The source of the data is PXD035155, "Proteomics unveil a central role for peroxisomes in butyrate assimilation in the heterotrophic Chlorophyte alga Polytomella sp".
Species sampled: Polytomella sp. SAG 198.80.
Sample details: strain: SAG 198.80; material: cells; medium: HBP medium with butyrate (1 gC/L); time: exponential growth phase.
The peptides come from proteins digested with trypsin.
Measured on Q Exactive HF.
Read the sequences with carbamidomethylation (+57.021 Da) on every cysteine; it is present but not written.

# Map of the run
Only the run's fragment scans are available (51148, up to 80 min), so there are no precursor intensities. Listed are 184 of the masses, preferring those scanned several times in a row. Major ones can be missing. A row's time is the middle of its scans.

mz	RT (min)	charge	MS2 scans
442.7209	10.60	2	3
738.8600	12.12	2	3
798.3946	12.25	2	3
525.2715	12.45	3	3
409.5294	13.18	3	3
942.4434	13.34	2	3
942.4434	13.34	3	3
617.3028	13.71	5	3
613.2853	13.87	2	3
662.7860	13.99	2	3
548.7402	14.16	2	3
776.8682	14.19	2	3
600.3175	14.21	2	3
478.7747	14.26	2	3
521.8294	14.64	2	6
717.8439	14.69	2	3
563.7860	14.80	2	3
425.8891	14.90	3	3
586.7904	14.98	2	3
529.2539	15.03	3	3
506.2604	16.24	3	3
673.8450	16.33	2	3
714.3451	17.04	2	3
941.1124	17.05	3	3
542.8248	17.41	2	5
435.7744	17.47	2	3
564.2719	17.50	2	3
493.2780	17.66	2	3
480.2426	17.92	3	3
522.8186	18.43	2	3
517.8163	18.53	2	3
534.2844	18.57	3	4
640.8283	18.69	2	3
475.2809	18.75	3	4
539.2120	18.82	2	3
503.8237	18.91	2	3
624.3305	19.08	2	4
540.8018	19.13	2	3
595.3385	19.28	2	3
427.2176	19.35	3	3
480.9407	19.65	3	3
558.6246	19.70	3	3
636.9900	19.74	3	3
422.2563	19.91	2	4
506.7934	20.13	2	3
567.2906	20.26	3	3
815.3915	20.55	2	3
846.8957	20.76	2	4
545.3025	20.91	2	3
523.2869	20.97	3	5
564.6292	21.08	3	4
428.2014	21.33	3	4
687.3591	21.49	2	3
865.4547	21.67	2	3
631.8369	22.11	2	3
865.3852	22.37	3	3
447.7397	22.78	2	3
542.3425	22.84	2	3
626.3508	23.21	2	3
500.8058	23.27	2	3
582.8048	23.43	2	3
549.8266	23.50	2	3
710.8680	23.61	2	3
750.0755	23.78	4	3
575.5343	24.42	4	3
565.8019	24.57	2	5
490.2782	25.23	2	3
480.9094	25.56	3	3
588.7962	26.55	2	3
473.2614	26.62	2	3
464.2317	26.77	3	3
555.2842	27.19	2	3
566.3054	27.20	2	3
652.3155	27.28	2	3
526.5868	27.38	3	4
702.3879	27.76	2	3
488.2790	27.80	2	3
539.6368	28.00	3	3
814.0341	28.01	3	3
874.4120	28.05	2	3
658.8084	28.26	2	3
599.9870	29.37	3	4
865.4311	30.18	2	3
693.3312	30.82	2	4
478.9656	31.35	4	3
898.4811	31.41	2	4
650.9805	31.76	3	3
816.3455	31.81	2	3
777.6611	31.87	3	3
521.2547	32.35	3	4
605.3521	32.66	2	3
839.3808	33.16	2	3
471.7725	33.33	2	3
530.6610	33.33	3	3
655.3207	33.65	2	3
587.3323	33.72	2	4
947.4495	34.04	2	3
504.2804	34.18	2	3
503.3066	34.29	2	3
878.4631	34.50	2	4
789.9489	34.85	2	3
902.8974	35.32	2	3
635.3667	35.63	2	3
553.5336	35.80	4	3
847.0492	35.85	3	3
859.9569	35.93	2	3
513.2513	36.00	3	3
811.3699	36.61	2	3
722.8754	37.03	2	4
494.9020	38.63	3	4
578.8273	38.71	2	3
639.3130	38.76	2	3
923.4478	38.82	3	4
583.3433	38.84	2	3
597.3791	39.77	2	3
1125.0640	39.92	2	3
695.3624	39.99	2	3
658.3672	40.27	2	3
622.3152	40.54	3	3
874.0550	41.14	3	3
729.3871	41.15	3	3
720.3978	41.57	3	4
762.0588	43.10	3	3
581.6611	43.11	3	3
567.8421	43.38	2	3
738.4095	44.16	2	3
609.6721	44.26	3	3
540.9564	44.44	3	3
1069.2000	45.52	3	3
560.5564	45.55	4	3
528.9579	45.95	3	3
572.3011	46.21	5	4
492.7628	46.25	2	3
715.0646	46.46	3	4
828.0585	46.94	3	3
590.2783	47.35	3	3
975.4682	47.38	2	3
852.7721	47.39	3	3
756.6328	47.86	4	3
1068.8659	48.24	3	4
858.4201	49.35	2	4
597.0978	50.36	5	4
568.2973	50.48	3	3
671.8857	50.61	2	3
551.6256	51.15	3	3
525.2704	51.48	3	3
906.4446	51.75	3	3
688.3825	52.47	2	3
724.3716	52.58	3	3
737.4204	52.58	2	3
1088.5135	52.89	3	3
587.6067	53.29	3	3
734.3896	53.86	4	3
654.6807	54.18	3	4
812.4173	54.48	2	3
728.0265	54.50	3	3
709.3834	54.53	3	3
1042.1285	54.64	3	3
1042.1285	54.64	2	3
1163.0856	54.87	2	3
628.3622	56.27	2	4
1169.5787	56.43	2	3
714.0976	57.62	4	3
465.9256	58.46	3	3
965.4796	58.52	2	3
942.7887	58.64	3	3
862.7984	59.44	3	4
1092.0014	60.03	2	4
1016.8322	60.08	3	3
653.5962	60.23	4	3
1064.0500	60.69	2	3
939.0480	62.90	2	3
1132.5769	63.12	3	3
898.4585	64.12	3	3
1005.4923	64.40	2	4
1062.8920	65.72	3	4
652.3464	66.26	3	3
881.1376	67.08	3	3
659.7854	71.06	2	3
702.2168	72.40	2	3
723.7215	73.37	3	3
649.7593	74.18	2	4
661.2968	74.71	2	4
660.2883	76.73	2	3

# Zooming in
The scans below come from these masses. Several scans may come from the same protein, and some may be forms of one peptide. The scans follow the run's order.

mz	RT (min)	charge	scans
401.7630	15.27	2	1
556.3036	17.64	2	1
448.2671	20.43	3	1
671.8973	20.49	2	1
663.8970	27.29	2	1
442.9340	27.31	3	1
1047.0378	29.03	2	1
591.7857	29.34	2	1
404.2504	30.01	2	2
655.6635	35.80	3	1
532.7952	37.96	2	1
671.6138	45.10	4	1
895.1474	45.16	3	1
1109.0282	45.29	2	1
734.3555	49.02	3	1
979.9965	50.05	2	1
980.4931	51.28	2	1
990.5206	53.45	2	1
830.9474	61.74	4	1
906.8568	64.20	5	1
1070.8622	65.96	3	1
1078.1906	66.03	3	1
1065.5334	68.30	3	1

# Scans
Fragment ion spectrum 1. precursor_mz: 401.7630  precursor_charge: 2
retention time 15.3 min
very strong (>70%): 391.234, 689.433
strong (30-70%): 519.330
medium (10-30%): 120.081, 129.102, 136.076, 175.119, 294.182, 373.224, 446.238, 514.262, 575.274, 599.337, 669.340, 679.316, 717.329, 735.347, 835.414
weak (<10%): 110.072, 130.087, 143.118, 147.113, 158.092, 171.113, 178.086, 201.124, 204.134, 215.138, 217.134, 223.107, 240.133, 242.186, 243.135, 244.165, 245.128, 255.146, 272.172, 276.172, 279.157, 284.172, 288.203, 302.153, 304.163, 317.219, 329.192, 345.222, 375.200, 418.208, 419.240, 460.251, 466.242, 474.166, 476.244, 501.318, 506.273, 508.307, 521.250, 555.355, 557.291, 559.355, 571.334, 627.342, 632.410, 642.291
First choice: LGIKPFK
Conf.: very strong, 99%
From: 60S acidic ribosomal protein P0 (PPAR00522_LOCUS22097, A0A7S0YXH1, Polytomella parva)
Assigned peaks: 120.081 (immonium F); 129.102 (y1-H2O); 130.087 (y1-NH3); 143.118 (a2); 147.113 (y1); 171.113 (b2); 217.134 (PF-CO internal); 242.186 (IK internal); 245.128 (PF internal); 276.172 (y2-H2O); 294.182 (y2); 345.222 (y6(2+)); 373.224 (y3-H2O); 391.234 (y3); 501.318 (y4-H2O); 519.330 (y4); 632.410 (y5); 689.433 (y6)

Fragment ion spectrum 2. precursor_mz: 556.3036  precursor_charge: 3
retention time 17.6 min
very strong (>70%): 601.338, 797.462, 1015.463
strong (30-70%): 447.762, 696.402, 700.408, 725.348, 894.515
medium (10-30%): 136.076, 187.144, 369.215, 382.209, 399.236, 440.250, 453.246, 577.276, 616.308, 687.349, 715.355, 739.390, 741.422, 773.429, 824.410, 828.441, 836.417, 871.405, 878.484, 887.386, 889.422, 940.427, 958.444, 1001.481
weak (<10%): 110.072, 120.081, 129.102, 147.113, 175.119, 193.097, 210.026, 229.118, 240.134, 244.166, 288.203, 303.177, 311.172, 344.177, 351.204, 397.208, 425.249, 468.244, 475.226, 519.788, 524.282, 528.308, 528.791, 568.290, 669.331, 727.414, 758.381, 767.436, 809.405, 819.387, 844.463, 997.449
First choice: FASAAPAAAAAAPAAAAAPK
Conf.: strong, 90%
From: 60S acidic ribosomal protein P0 (PPAR00522_LOCUS22097, A0A7S0YXH1, Polytomella parva)
Assigned peaks: 120.081 (immonium F); 129.102 (y1-H2O); 147.113 (y1); 244.166 (y2); 369.215 (y4-NH3); 440.250 (y5-NH3); 528.308 (y6); 616.308 (b7); 669.331 (b8-H2O); 687.349 (b8); 696.402 (y8); 758.381 (b9); 767.436 (y9)

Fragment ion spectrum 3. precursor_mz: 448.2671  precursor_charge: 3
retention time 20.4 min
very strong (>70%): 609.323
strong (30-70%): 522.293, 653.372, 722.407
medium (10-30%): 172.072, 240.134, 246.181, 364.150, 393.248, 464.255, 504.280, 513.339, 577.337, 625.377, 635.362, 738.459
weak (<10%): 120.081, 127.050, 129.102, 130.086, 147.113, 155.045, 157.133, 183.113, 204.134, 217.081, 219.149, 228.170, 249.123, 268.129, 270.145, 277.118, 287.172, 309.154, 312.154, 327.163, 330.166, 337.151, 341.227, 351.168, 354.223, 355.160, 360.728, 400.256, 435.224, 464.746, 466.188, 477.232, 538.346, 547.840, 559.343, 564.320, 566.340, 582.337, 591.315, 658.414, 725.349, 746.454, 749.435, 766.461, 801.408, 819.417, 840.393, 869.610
First choice: ALRPQSIILM[Oxidation]GK
Conf.: very strong, 99%
From: 60S acidic ribosomal protein P0 (PPAR00522_LOCUS22097, A0A7S0YXH1, Polytomella parva)
Assigned peaks: 129.102 (y1-H2O); 130.086 (y1-NH3); 147.113 (y1); 157.133 (a2); 204.134 (y2); 287.172 (y3-CH4SO); 341.227 (b3); 351.168 (y3); 400.256 (y4-CH4SO); 464.255 (y4); 513.339 (y5-CH4SO); 538.346 (a5); 566.340 (b5); 577.337 (y5); 625.377 (a6); 635.362 (b6-H2O); 653.372 (b6); 738.459 (a7); 749.435 (b7-NH3); 766.461 (b7)

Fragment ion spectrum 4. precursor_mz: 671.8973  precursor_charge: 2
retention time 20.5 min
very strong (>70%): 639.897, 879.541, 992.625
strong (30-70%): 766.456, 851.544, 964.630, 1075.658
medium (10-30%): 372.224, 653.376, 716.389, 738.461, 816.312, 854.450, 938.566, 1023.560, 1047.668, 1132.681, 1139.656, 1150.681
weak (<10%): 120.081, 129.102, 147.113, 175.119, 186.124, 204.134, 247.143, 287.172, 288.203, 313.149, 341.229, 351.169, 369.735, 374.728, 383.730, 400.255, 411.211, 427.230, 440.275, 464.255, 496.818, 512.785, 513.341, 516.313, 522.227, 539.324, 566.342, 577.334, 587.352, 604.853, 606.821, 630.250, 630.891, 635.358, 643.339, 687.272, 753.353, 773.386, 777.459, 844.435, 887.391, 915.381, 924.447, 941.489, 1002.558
The same neutral mass as scan 3, at another charge and at about the same time. The peaks in common include that scan's b5, b6, b7, y1, y2, y3, y4 and y5.
First choice: ALRPQSIILM[Oxidation]GK
Conf.: very strong, 99%
From: 60S acidic ribosomal protein P0 (PPAR00522_LOCUS22097, A0A7S0YXH1, Polytomella parva)
Assigned peaks: 129.102 (y1-H2O); 147.113 (y1); 186.124 (y2-H2O); 204.134 (y2); 287.172 (y3-CH4SO); 313.149 (PQS internal); 341.229 (b3); 351.169 (y3); 374.728 (b7-H2O(2+)); 383.730 (b7(2+)); 400.255 (y4-CH4SO); 440.275 (b8(2+)); 464.255 (y4); 496.818 (b9(2+)); 513.341 (y5-CH4SO); 566.342 (b5); 577.334 (y5); 635.358 (b6-H2O); 639.897 (precursor-CH4SO(2+)); 653.376 (b6); 738.461 (a7); 766.456 (b7); 777.459 (y7); 851.544 (a8); 879.541 (b8); 938.566 (y9-CH4SO); 964.630 (a9); 992.625 (b9); 1002.558 (y9); 1075.658 (b10-CH4SO); 1132.681 (b11-CH4SO); 1139.656 (b10)
Looks chimeric with: FTDEHGEVCPANWTPGAK, charge 3, m/z 672.64; its peaks: 372.224 (y4); 630.250 (b5); 687.272 (b6); 816.312 (b7); 844.435 (y8); 915.381 (b8); 941.489 (y9)

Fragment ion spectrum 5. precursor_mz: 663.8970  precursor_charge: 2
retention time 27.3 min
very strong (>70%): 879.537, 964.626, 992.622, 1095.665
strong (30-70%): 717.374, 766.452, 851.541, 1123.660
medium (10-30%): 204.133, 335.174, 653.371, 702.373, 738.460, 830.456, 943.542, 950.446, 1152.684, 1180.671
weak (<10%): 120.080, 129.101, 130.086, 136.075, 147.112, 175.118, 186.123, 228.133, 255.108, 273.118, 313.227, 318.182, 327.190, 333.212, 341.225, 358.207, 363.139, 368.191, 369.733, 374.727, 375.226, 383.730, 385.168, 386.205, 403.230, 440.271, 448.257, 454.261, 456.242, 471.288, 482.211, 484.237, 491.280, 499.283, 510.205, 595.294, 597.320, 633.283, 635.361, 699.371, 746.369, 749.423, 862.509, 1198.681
Against scan 3, the neutral mass is about 16.00 Da lighter. The peaks in common include scan 3's b3, b6, b7, y1 and y2. Moved by the same mass: scan 3's y3 to 335.174, y4 to 448.257.
First choice: ALRPQSIILMGK
Conf.: very strong, 99%
From: 60S acidic ribosomal protein P0 (PPAR00522_LOCUS22097, A0A7S0YXH1, Polytomella parva)
Assigned peaks: 129.101 (y1-H2O); 130.086 (y1-NH3); 147.112 (y1); 186.123 (y2-H2O); 204.133 (y2); 318.182 (b6-H2O(2+)); 327.190 (b6(2+)); 335.174 (y3); 341.225 (b3); 374.727 (b7-H2O(2+)); 383.730 (b7(2+)); 440.271 (b8(2+)); 448.257 (y4); 635.361 (b6-H2O); 653.371 (b6); 738.460 (a7); 749.423 (b7-NH3); 766.452 (b7); 851.541 (a8); 862.509 (b8-NH3); 879.537 (b8); 964.626 (a9); 992.622 (b9); 1095.665 (a10); 1123.660 (b10); 1152.684 (a11); 1180.671 (b11)

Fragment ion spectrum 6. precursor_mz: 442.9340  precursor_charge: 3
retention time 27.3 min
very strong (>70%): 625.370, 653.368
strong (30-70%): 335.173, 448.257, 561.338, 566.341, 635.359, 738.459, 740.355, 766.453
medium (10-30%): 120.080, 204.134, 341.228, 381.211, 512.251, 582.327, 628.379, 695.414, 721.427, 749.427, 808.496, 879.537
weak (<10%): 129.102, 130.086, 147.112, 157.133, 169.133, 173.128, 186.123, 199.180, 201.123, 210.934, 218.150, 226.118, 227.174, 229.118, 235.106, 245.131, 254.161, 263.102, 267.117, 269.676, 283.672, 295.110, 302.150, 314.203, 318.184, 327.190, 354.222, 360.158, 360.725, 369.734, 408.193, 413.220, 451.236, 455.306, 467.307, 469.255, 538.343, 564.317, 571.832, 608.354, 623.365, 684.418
Same neutral mass as scan 5, in a different charge state and at about the same time. The peaks in common include scan 5's b6, b6(2+), b7, b8, y1, y2, y3 and y4.
First choice: ALRPQSIILMGK
Conf.: very strong, 99%
From: 60S acidic ribosomal protein P0 (PPAR00522_LOCUS22097, A0A7S0YXH1, Polytomella parva)
Assigned peaks: 129.102 (y1-H2O); 130.086 (y1-NH3); 147.112 (y1); 157.133 (a2); 173.128 (SI-CO internal); 186.123 (y2-H2O); 199.180 (II-CO internal); 201.123 (SI internal); 204.134 (y2); 226.118 (PQ internal); 227.174 (II internal); 245.131 (LM internal); 254.161 (RP internal); 283.672 (b5(2+)); 302.150 (LMG internal); 314.203 (SII internal); 318.184 (b6-H2O(2+)); 327.190 (b6(2+)); 335.173 (y3); 341.228 (b3); 448.257 (y4); 538.343 (a5); 561.338 (y5); 566.341 (b5); 571.832 (y10(2+)); 582.327 (b11-NH3(2+)); 628.379 (y11(2+)); 635.359 (b6-H2O); 653.368 (b6); 738.459 (a7); 749.427 (b7-NH3); 766.453 (b7); 879.537 (b8)

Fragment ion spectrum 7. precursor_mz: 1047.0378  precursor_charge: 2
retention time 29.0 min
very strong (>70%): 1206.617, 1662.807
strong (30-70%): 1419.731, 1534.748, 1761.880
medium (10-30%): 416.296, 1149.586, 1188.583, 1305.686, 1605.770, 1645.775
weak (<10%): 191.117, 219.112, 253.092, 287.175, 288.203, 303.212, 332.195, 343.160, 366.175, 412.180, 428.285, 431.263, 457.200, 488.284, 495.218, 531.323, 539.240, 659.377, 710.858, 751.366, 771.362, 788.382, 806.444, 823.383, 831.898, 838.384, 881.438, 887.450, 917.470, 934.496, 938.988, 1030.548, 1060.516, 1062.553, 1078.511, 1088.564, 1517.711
First choice: AFIVGADNVGSQQFQDIRK
Conf.: very strong, 99%
From: 60S acidic ribosomal protein P0 (PPAR00522_LOCUS22097, A0A7S0YXH1, Polytomella parva)
Assigned peaks: 191.117 (a2); 219.112 (b2); 303.212 (y2); 332.195 (b3); 343.160 (VGAD internal); 416.296 (y3); 431.263 (b4); 488.284 (b5); 531.323 (y4); 659.377 (y5); 771.362 (b8-NH3); 788.382 (b8); 806.444 (y6); 823.383 (y15-NH3(2+)); 831.898 (y15(2+)); 881.438 (y16(2+)); 887.450 (b9); 917.470 (y7-NH3); 934.496 (y7); 1062.553 (y8); 1149.586 (y9); 1188.583 (y10-H2O); 1206.617 (y10); 1305.686 (y11); 1419.731 (y12); 1517.711 (y13-NH3); 1534.748 (y13); 1605.770 (y14); 1645.775 (y15-NH3); 1662.807 (y15); 1761.880 (y16)

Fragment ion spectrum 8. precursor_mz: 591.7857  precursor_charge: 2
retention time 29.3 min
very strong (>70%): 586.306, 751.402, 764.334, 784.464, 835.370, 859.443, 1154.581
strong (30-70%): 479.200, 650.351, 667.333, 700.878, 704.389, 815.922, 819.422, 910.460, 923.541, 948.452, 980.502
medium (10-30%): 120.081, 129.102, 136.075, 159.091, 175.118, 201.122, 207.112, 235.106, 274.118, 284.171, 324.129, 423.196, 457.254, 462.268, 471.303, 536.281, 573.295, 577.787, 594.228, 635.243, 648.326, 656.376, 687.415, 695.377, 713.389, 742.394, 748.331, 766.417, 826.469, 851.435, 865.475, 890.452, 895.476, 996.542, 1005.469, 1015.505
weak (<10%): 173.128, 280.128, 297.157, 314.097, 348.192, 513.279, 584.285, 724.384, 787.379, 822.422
First choice: SFLAGLDGSCR
Conf.: very strong, 99%
From: hydroxymethylbilane synthase (PPAR00522_LOCUS5837, A0A7S0UVE4, Polytomella parva)
Assigned peaks: 120.081 (immonium F); 175.118 (y1); 207.112 (a2); 235.106 (b2); 348.192 (b3); 479.200 (y4); 594.228 (y5); 764.334 (y7); 835.370 (y8); 948.452 (y9)

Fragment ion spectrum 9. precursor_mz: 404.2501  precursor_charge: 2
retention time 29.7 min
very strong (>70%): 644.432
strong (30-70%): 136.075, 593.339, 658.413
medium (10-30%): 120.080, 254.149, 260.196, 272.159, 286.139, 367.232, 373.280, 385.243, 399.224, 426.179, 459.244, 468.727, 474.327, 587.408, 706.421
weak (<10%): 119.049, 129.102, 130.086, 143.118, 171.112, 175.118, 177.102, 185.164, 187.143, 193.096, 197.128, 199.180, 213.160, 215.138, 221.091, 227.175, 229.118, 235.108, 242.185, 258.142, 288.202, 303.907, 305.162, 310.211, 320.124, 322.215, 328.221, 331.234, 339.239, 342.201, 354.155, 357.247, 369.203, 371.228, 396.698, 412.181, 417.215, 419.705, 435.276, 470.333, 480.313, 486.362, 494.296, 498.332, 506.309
First choice: YGLTLLK
Conf.: very strong, 99%
From: 60S acidic ribosomal protein P0 (PPAR00522_LOCUS22097, A0A7S0YXH1, Polytomella parva)
Assigned peaks: 129.102 (y1-H2O); 130.086 (y1-NH3); 136.075 (immonium Y); 193.096 (a2); 221.091 (b2); 242.185 (y2-H2O); 254.149 (GLT-H2O internal); 260.196 (y2); 272.159 (GLT internal); 310.211 (LTL-H2O internal); 328.221 (LTL internal); 373.280 (y3); 385.243 (GLTL internal); 417.215 (b4-H2O); 474.327 (y4); 587.408 (y5); 644.432 (y6)

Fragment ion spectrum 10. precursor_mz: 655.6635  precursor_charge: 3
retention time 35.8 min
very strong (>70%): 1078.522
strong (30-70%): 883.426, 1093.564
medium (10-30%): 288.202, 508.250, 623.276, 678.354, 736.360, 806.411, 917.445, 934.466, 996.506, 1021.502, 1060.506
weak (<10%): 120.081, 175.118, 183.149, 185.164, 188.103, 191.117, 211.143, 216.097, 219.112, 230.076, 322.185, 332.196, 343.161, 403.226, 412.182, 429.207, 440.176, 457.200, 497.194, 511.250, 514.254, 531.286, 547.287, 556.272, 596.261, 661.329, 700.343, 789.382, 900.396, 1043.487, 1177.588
Relative to scan 7, the neutral mass is about 128.09 Da lighter. The peaks in common include that scan's b2 and b3. Shifted by that mass: that scan's y2 to 175.118 (y1 here), y3 to 288.202 (y2 here), y4 to 403.226 (y3 here), y5 to 531.286 (y4 here), y6 to 678.354 (y5 here).
First choice: AFIVGADNVGSQQFQDIR
Conf.: very strong, 99%
From: 60S acidic ribosomal protein P0 (PPAR00522_LOCUS22097, A0A7S0YXH1, Polytomella parva)
Assigned peaks: 120.081 (immonium F); 175.118 (y1); 191.117 (a2); 219.112 (b2); 230.076 (DN internal); 288.202 (y2); 332.196 (b3); 343.161 (VGAD internal); 403.226 (y3); 511.250 (y8(2+)); 514.254 (y4-NH3); 531.286 (y4); 661.329 (y5-NH3); 678.354 (y5); 789.382 (y6-NH3); 806.411 (y6); 917.445 (y7-NH3); 934.466 (y7); 1021.502 (y8); 1060.506 (y9-H2O); 1078.522 (y9); 1177.588 (y10)
Looks chimeric with: NTPIFIDGEFR, charge 2, m/z 654.83; its peaks: 216.097 (b2); 322.185 (y2); 508.250 (y4); 623.276 (y5); 736.360 (y6); 883.426 (y7); 996.506 (y8); 1093.564 (y9)

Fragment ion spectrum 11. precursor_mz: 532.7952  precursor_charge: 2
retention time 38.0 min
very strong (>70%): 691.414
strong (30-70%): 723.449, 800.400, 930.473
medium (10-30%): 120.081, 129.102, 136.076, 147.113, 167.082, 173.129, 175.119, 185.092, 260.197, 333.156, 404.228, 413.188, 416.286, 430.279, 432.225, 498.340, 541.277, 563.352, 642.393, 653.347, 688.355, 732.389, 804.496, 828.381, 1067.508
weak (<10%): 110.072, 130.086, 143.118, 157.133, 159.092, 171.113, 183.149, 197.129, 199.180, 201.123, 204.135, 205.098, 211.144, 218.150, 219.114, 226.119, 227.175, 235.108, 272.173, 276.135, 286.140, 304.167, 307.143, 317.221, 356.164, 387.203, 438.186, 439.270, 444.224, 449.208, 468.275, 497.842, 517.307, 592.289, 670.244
First choice: EMLGAFGVIK
Conf.: very strong, 99%
From: Splicing factor U2af large subunit (PPAR00522_LOCUS7038, A0A7S0USS5, Polytomella parva)
Assigned peaks: 120.081 (immonium F); 129.102 (y1-H2O); 130.086 (y1-NH3); 147.113 (y1); 260.197 (y2); 276.135 (GAF internal); 304.167 (FGV internal); 333.156 (GAFG internal); 356.164 (b3-H2O); 413.188 (b4-H2O); 416.286 (y4); 468.275 (y9(2+)); 563.352 (y5); 691.414 (y7); 804.496 (y8)

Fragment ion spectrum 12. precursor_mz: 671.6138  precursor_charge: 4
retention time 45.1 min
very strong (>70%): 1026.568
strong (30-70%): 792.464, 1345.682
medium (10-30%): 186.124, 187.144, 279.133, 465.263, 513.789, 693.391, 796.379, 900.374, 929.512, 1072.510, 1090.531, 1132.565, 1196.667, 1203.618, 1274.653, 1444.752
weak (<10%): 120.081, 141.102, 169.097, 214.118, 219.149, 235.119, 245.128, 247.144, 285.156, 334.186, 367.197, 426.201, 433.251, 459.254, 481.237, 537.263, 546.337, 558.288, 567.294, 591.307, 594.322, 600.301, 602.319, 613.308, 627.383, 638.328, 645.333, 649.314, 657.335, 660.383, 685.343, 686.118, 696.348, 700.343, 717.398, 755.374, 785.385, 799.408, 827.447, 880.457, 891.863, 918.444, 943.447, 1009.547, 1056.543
First choice: NVAAFSLGAHYATLAAVPHVVINGYK
Conf.: strong, 90%
From: 60S acidic ribosomal protein P0 (PPAR00522_LOCUS22097, A0A7S0YXH1, Polytomella parva)
Assigned peaks: 120.081 (immonium F); 186.124 (a2); 214.118 (b2); 235.119 (PH internal); 285.156 (b3); 334.186 (VPH internal); 367.197 (y3); 465.263 (y8(2+)); 481.237 (y4); 513.789 (y9(2+)); 546.337 (PHVVI internal); 594.322 (y5); 660.383 (PHVVIN internal); 693.391 (y6); 700.343 (b14-NH3(2+)); 792.464 (y7); 929.512 (y8); 1009.547 (y9-NH3); 1026.568 (y9); 1196.667 (y11)

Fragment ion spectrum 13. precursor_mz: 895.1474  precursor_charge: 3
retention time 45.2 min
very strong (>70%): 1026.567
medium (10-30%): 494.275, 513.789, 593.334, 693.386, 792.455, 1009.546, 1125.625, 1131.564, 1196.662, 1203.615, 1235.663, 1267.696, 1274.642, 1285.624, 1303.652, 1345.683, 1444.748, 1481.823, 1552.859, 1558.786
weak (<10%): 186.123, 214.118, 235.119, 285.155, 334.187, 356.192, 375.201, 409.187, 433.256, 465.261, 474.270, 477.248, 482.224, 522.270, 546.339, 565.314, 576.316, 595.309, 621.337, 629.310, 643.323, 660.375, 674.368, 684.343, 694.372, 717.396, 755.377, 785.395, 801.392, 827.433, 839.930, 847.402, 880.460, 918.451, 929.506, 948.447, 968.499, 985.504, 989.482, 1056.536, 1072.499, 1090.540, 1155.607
The same neutral mass as scan 12, in a different charge state and at about the same time. The peaks in common include that scan's b3, y6, y7, y8, y8(2+), y9, y9(2+) and y11.
First choice: NVAAFSLGAHYATLAAVPHVVINGYK
Conf.: very strong, 99%
From: 60S acidic ribosomal protein P0 (PPAR00522_LOCUS22097, A0A7S0YXH1, Polytomella parva)
Assigned peaks: 186.123 (a2); 214.118 (b2); 235.119 (PH internal); 285.155 (b3); 334.187 (VPH internal); 356.192 (b4); 433.256 (VPHV internal); 465.261 (y8(2+)); 513.789 (y9(2+)); 546.339 (PHVVI internal); 643.323 (b13-H2O(2+)); 660.375 (PHVVIN internal); 693.386 (y6); 792.455 (y7); 929.506 (y8); 968.499 (b10); 1009.546 (y9-NH3); 1026.567 (y9); 1125.625 (y10); 1131.564 (b11); 1155.607 (y22-H2O(2+)); 1196.662 (y11); 1235.663 (y24(2+)); 1267.696 (y12); 1285.624 (b13-H2O); 1303.652 (b13); 1481.823 (y14); 1552.859 (y15); 1558.786 (b16)

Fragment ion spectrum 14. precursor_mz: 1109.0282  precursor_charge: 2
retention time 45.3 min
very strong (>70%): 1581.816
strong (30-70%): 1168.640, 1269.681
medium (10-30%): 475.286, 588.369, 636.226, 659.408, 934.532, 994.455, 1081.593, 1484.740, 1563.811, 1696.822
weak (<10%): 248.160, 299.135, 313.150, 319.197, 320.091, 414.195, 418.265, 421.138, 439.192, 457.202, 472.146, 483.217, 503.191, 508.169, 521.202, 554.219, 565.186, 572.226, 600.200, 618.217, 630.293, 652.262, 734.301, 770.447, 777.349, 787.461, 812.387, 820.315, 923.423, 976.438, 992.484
First choice: AGSTGM[Oxidation]DPSQTSFFQALGVATK
Conf.: very strong, 99%
From: 60S acidic ribosomal protein P0 (PPAR00522_LOCUS22097, A0A7S0YXH1, Polytomella parva)
Assigned peaks: 248.160 (y2); 299.135 (b4-H2O); 313.150 (PSQ internal); 319.197 (y3); 320.091 (GM[Oxidation]D internal); 414.195 (PSQT internal); 418.265 (y4); 421.138 (TGM[Oxidation]D internal); 457.202 (b6-CH4SO); 475.286 (y5); 503.191 (b6-H2O); 521.202 (b6); 572.226 (b7-CH4SO); 588.369 (y6); 618.217 (b7-H2O); 636.226 (b7); 659.408 (y7); 770.447 (y8-NH3); 787.461 (y8); 820.315 (b9); 934.532 (y9); 992.484 (y19-H2O(2+)); 1081.593 (y10); 1168.640 (y11); 1269.681 (y12); 1563.811 (y15-H2O); 1581.816 (y15)

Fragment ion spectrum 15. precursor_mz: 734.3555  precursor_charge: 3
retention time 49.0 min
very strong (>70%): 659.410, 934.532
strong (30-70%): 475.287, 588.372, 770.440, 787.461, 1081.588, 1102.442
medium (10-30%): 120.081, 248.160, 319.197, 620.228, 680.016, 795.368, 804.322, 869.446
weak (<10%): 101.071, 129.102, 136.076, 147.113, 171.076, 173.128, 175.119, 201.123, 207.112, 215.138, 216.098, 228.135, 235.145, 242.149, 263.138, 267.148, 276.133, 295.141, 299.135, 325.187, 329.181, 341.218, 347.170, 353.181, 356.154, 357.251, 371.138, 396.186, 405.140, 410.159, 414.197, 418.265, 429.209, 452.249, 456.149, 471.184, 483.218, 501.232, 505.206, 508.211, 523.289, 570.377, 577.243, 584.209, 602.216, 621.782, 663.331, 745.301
Against scan 14, the neutral mass is about 16.00 Da lighter. Recurring here: scan 14's y2, y3, y4, y5, y6, y7, y8 and y9. Moved by the same mass: scan 14's b6 to 505.206, b7 to 620.228, b9 to 804.322.
First choice: AGSTGMDPSQTSFFQALGVATK
Conf.: very strong, 99%
From: 60S acidic ribosomal protein P0 (PPAR00522_LOCUS22097, A0A7S0YXH1, Polytomella parva)
Assigned peaks: 101.071 (a2); 120.081 (immonium F); 129.102 (y1-H2O); 147.113 (y1); 201.123 (y4-NH3(2+)); 216.098 (b3); 228.135 (GVA internal); 242.149 (ALG internal); 248.160 (y2); 267.148 (FF-CO internal); 276.133 (FQ internal); 295.141 (FF internal); 299.135 (b4-H2O); 319.197 (y3); 329.181 (GVAT internal); 341.218 (ALGV internal); 347.170 (FQA internal); 356.154 (b5-H2O); 405.140 (TGMD internal); 414.197 (PSQT internal); 418.265 (y4); 475.287 (y5); 501.232 (PSQTS internal); 505.206 (b6); 588.372 (y6); 602.216 (b7-H2O); 620.228 (b7); 659.410 (y7); 770.440 (y8-NH3); 787.461 (y8); 804.322 (b9); 934.532 (y9); 1102.442 (b12-H2O)

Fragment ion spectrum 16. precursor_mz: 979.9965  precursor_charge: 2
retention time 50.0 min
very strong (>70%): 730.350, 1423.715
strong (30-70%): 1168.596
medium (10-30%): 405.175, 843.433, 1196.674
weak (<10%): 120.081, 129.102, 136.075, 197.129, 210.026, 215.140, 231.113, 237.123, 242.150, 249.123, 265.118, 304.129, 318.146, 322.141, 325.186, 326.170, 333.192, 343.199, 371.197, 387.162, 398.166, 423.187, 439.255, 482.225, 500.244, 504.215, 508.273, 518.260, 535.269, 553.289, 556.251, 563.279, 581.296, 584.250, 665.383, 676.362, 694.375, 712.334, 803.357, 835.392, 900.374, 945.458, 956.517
First choice: SSFTIPSAPDLIPNGEWK
Conf.: strong, 90%
From: Arginine biosynthesis protein (A6XGV4, Polytomella parva)
Assigned peaks: 120.081 (immonium F); 129.102 (y1-H2O); 197.129 (TI-H2O internal); 215.140 (TI internal); 231.113 (FT-H2O internal); 249.123 (FT internal); 304.129 (b3-H2O); 322.141 (b3); 325.186 (IPN internal); 326.170 (PDL internal); 333.192 (y2); 398.166 (PNGE internal); 405.175 (b4-H2O); 423.187 (b4); 439.255 (PDLI internal); 518.260 (b5-H2O); 712.334 (y6-H2O); 730.350 (y6); 843.433 (y7); 956.517 (y8); 1168.596 (y10); 1423.715 (y13)

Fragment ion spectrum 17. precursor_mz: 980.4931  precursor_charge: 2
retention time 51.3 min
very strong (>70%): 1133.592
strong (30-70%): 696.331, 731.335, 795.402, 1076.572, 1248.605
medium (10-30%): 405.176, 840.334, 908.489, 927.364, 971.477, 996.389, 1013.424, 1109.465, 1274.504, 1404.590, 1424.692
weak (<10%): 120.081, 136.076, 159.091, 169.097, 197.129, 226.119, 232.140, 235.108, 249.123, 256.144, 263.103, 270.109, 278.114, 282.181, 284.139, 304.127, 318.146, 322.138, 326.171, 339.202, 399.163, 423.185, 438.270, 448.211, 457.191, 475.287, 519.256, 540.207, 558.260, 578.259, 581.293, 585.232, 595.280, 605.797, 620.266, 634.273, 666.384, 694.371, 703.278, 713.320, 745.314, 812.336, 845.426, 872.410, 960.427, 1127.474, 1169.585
First choice: unknown

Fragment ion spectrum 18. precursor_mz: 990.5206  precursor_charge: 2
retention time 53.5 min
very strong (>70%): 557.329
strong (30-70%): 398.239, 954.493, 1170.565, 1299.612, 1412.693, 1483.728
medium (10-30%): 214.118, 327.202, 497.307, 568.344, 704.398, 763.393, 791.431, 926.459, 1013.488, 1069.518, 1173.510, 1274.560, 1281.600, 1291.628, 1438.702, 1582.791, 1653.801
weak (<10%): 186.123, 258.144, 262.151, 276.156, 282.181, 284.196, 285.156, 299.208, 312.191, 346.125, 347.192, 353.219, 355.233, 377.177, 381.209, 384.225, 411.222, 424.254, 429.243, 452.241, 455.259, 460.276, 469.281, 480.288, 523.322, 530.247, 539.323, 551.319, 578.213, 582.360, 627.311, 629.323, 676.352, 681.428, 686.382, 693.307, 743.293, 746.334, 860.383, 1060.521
First choice: NVLAVAIETDYSFPLAEK
Conf.: very strong, 99%
From: 60S acidic ribosomal protein P0 (PPAR00522_LOCUS22097, A0A7S0YXH1, Polytomella parva)
Assigned peaks: 186.123 (a2); 214.118 (b2); 258.144 (y2-H2O); 276.156 (y2); 282.181 (PLA internal); 299.208 (a3); 327.202 (b3); 346.125 (ETD internal); 347.192 (y3); 355.233 (LAVA internal); 381.209 (b4-NH3); 398.239 (b4); 411.222 (PLAE internal); 460.276 (y4); 497.307 (b5); 539.323 (y5-H2O); 551.319 (b6-NH3); 557.329 (y5); 568.344 (b6); 681.428 (b7); 686.382 (y6-H2O); 704.398 (y6); 791.431 (y7); 954.493 (y8); 1069.518 (y9); 1170.565 (y10); 1281.600 (y11-H2O); 1299.612 (y11); 1412.693 (y12); 1483.728 (y13); 1582.791 (y14)
Looks chimeric with: GILGFTDEQVVSSDFTTCSYSSIVDSR, charge 3, m/z 990.79; its peaks: 262.151 (y2); 284.196 (b3); 377.177 (y3); 763.393 (y7); 926.459 (y8); 1013.488 (y9); 1274.560 (y11)

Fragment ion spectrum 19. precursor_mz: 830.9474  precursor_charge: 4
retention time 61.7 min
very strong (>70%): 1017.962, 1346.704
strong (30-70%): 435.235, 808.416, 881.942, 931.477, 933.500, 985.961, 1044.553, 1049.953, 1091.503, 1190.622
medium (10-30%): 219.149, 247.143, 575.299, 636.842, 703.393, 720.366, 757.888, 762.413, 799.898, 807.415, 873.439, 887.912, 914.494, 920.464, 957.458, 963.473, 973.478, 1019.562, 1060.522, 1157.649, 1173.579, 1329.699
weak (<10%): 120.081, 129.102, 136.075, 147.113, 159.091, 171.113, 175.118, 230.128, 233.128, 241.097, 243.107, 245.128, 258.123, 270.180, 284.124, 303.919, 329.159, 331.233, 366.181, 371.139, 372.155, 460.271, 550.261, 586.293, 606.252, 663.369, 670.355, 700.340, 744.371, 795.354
First choice: WAALLDHLVGNVGIVFTNQDLNQVKDEIAK
Conf.: very strong, 99%
From: 60S acidic ribosomal protein P0 (PPAR00522_LOCUS22097, A0A7S0YXH1, Polytomella parva)
Assigned peaks: 120.081 (immonium F); 129.102 (y1-H2O); 147.113 (y1); 159.091 (immonium W); 171.113 (GI internal); 219.149 (VF-CO internal); 230.128 (a2); 243.107 (NQ internal); 247.143 (VF internal); 258.123 (b2); 270.180 (LVG internal); 329.159 (b3); 331.233 (y3); 460.271 (y4); 575.299 (y5); 636.842 (y11(2+)); 670.355 (b6); 703.393 (y6); 757.888 (y13(2+)); 799.898 (y14-NH3(2+)); 807.415 (b7); 808.416 (y14(2+)); 873.439 (y15-NH3(2+)); 881.942 (y15(2+)); 931.477 (y16(2+)); 1019.562 (b9); 1044.553 (y9); 1157.649 (y10); 1173.579 (b11-NH3); 1190.622 (b11); 1329.699 (b13-NH3); 1346.704 (b13)

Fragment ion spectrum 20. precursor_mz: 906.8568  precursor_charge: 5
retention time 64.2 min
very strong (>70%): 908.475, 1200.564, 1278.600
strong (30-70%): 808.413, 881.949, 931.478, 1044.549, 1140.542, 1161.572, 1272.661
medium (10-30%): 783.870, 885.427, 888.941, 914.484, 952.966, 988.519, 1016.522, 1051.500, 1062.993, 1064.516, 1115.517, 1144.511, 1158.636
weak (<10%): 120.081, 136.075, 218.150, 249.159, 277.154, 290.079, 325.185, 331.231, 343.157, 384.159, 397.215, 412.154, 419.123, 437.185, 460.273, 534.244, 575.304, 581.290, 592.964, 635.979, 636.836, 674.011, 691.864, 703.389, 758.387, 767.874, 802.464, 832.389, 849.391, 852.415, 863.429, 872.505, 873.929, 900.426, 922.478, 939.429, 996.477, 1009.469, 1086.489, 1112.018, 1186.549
Relative to scan 19, this peptide measures about 1209.49 Da heavier. Recurring here: scan 19's y4, y5, y6, y9, y11(2+), y14(2+), y15(2+) and y16(2+).
First choice: IYCEETGDNKWAALLDHLVGNVGIVFTNQDLNQVKDEIAK
Conf.: strong, 90%
From: 60S acidic ribosomal protein P0 (PPAR00522_LOCUS22097, A0A7S0YXH1, Polytomella parva)
Assigned peaks: 120.081 (immonium F); 136.075 (immonium Y); 218.150 (y2); 249.159 (a2); 277.154 (b2); 290.079 (CE internal); 331.231 (y3); 343.157 (DLN internal); 419.123 (CEE internal); 437.185 (b3); 460.273 (y4); 575.304 (y5); 636.836 (y11(2+)); 691.864 (y12-H2O(2+)); 703.389 (y6); 802.464 (y7); 808.413 (y14(2+)); 881.949 (y15(2+)); 922.478 (y16-H2O(2+)); 931.478 (y16(2+)); 1016.522 (y18(2+)); 1044.549 (y9); 1200.564 (b21(2+)); 1272.661 (y11); 1278.600 (b23(2+))

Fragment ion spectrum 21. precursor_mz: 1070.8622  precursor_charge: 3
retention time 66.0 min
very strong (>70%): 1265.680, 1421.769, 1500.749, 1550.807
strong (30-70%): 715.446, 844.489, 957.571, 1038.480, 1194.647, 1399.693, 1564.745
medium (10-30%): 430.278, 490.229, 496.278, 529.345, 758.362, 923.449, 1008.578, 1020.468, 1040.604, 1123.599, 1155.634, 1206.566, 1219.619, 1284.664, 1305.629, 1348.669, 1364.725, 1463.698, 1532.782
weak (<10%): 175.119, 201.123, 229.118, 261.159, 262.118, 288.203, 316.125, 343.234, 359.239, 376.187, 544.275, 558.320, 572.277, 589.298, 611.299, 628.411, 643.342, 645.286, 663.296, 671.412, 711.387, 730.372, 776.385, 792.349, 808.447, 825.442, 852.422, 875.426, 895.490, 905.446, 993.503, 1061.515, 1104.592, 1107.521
First choice: IFEEGSLFDPAVLDITDEDM[Oxidation]LESVVAAIR
Conf.: very strong, 99%
From: 60S acidic ribosomal protein P0 (PPAR00522_LOCUS22097, A0A7S0YXH1, Polytomella parva)
Assigned peaks: 175.119 (y1); 261.159 (b2); 288.203 (y2); 359.239 (y3); 376.187 (LFD internal); 430.278 (y4); 496.278 (PAVLD internal); 529.345 (y5); 628.411 (y6); 645.286 (b6-H2O); 663.296 (b6); 715.446 (y7); 758.362 (b7-H2O); 776.385 (b7); 844.489 (y8); 905.446 (b8-H2O); 923.449 (b8); 957.571 (y9); 1020.468 (b9-H2O); 1038.480 (b9); 1040.604 (y10-CH4SO); 1104.592 (y10); 1155.634 (y11-CH4SO); 1206.566 (b11); 1219.619 (y11); 1305.629 (b12); 1348.669 (y12); 1463.698 (y13); 1500.749 (y14-CH4SO); 1564.745 (y14)

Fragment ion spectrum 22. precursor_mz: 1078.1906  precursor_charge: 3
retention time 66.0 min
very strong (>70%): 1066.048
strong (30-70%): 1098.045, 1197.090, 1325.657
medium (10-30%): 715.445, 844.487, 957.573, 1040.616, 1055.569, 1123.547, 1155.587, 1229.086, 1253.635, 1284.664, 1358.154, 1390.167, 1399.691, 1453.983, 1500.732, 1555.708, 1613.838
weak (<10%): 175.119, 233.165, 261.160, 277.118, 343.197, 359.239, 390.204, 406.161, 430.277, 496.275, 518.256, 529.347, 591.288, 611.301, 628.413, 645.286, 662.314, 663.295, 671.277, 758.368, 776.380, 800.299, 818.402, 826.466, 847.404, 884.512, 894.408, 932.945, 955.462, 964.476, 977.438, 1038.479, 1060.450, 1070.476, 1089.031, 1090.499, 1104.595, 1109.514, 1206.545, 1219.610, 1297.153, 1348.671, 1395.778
Against scan 21, this peptide measures about 21.99 Da heavier. Recurring here: that scan's y4, y5, y6, y7, y8, y9, y10 and y12.
First choice: IFEEGSLFDPAVLDITDEDM[Oxidation]LESVVAAIR with a sodium ion in place of a proton (+21.982 Da) (unlocalised)
Conf.: strong, 90%
From: 60S acidic ribosomal protein P0 (PPAR00522_LOCUS22097, A0A7S0YXH1, Polytomella parva)
Assigned peaks: 175.119 (y1); 233.165 (a2); 261.160 (b2); 359.239 (y3); 390.204 (b3); 406.161 (FEE internal); 430.277 (y4); 518.256 (PAVLD[Cation:Na] internal); 529.347 (y5); 628.413 (y6); 645.286 (b6-H2O); 663.295 (b6); 715.445 (y7); 758.368 (b7-H2O); 776.380 (b7); 826.466 (y8-H2O); 844.487 (y8); 955.462 (y17-H2O(2+)); 957.573 (y9); 964.476 (y17(2+)); 1038.479 (b9); 1066.048 (y20-CH4SO(2+)); 1089.031 (y20-H2O(2+)); 1098.045 (y20(2+)); 1104.595 (y10); 1197.090 (y22-CH4SO(2+)); 1229.086 (y22(2+)); 1348.671 (y12); 1555.708 (b14); 1613.838 (y15-CH4SO)

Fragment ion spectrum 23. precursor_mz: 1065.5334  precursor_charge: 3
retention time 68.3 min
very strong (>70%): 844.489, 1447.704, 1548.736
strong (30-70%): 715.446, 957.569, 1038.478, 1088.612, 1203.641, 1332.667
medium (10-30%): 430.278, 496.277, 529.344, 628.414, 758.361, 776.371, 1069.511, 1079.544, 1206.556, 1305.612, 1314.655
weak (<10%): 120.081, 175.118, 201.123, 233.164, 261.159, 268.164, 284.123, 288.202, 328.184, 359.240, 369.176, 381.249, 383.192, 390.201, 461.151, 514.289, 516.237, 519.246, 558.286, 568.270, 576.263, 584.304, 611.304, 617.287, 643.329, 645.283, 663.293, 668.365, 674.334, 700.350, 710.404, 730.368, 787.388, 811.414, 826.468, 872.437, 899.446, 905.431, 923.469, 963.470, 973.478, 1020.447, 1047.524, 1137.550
Against scan 21, the neutral mass is about 15.99 Da lighter. Recurring here: scan 21's y2, y3, y4, y5, y6, y7, y8 and y9. Shifted by that mass: that scan's y10 to 1088.612, y11 to 1203.641, y12 to 1332.667, y13 to 1447.704, y14 to 1548.736.
First choice: IFEEGSLFDPAVLDITDEDMLESVVAAIR
Conf.: very strong, 99%
From: 60S acidic ribosomal protein P0 (PPAR00522_LOCUS22097, A0A7S0YXH1, Polytomella parva)
Assigned peaks: 120.081 (immonium F); 175.118 (y1); 201.123 (SL internal); 233.164 (a2); 261.159 (b2); 268.164 (PAV internal); 284.123 (DPA internal); 288.202 (y2); 328.184 (VLD internal); 359.240 (y3); 381.249 (PAVL internal); 383.192 (DPAV internal); 390.201 (b3); 430.278 (y4); 461.151 (TDED internal); 496.277 (PAVLD internal); 519.246 (b4); 529.344 (y5); 576.263 (b5); 628.414 (y6); 645.283 (b6-H2O); 663.293 (b6); 715.446 (y7); 758.361 (b7-H2O); 776.371 (b7); 826.468 (y8-H2O); 844.489 (y8); 905.431 (b8-H2O); 957.569 (y9); 1038.478 (b9); 1088.612 (y10); 1203.641 (y11); 1206.556 (b11); 1305.612 (b12); 1314.655 (y12-H2O); 1332.667 (y12); 1447.704 (y13); 1548.736 (y14)

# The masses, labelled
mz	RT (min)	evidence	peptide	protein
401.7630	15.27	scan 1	LGIKPFK	60S acidic ribosomal protein P0 (A0A7S0YXH1)
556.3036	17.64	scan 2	FASAAPAAAAAAPAAAAAPK	60S acidic ribosomal protein P0 (A0A7S0YXH1)
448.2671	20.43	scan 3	ALRPQSIILM[Oxidation]GK	60S acidic ribosomal protein P0 (A0A7S0YXH1)
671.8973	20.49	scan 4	ALRPQSIILM[Oxidation]GK	60S acidic ribosomal protein P0 (A0A7S0YXH1)
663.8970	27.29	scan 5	ALRPQSIILMGK	60S acidic ribosomal protein P0 (A0A7S0YXH1)
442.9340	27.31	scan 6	ALRPQSIILMGK	60S acidic ribosomal protein P0 (A0A7S0YXH1)
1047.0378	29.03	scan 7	AFIVGADNVGSQQFQDIRK	60S acidic ribosomal protein P0 (A0A7S0YXH1)
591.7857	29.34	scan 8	SFLAGLDGSCR	hydroxymethylbilane synthase (A0A7S0UVE4)
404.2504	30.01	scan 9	YGLTLLK	60S acidic ribosomal protein P0 (A0A7S0YXH1)
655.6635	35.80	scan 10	AFIVGADNVGSQQFQDIR	60S acidic ribosomal protein P0 (A0A7S0YXH1)
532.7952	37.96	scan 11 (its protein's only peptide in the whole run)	EMLGAFGVIK	Splicing factor U2af large subunit (A0A7S0USS5) (rests on one peptide)
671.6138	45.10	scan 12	NVAAFSLGAHYATLAAVPHVVINGYK	60S acidic ribosomal protein P0 (A0A7S0YXH1)
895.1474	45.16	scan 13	NVAAFSLGAHYATLAAVPHVVINGYK	60S acidic ribosomal protein P0 (A0A7S0YXH1)
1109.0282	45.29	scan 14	AGSTGM[Oxidation]DPSQTSFFQALGVATK	60S acidic ribosomal protein P0 (A0A7S0YXH1)
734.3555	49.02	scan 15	AGSTGMDPSQTSFFQALGVATK	60S acidic ribosomal protein P0 (A0A7S0YXH1)
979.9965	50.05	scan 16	SSFTIPSAPDLIPNGEWK	Arginine biosynthesis protein (A6XGV4)
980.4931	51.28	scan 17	unassigned	-
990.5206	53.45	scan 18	NVLAVAIETDYSFPLAEK	60S acidic ribosomal protein P0 (A0A7S0YXH1)
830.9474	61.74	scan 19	WAALLDHLVGNVGIVFTNQDLNQVKDEIAK	60S acidic ribosomal protein P0 (A0A7S0YXH1)
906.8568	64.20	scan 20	IYCEETGDNKWAALLDHLVGNVGIVFTNQDLNQVKDEIAK	60S acidic ribosomal protein P0 (A0A7S0YXH1)
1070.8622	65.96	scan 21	IFEEGSLFDPAVLDITDEDM[Oxidation]LESVVAAIR	60S acidic ribosomal protein P0 (A0A7S0YXH1)
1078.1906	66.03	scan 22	IFEEGSLFDPAVLDITDEDM[Oxidation]LESVVAAIR with a sodium ion in place of a proton (+21.982 Da); the site is not settled	60S acidic ribosomal protein P0 (A0A7S0YXH1)
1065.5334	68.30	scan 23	IFEEGSLFDPAVLDITDEDMLESVVAAIR	60S acidic ribosomal protein P0 (A0A7S0YXH1)

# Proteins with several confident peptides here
- Scans 1, 2, 3, 4, 5, 6, 7, 9, 10, 12, 13, 14, 15, 18, 19, 20, 21, 22 and 23: 12 peptides of 60S acidic ribosomal protein P0 (PPAR00522_LOCUS22097, A0A7S0YXH1, Polytomella parva). These scans cover residues 27-57, 67-106, 127-148, 180-266 and 277-296 of its 314 residues.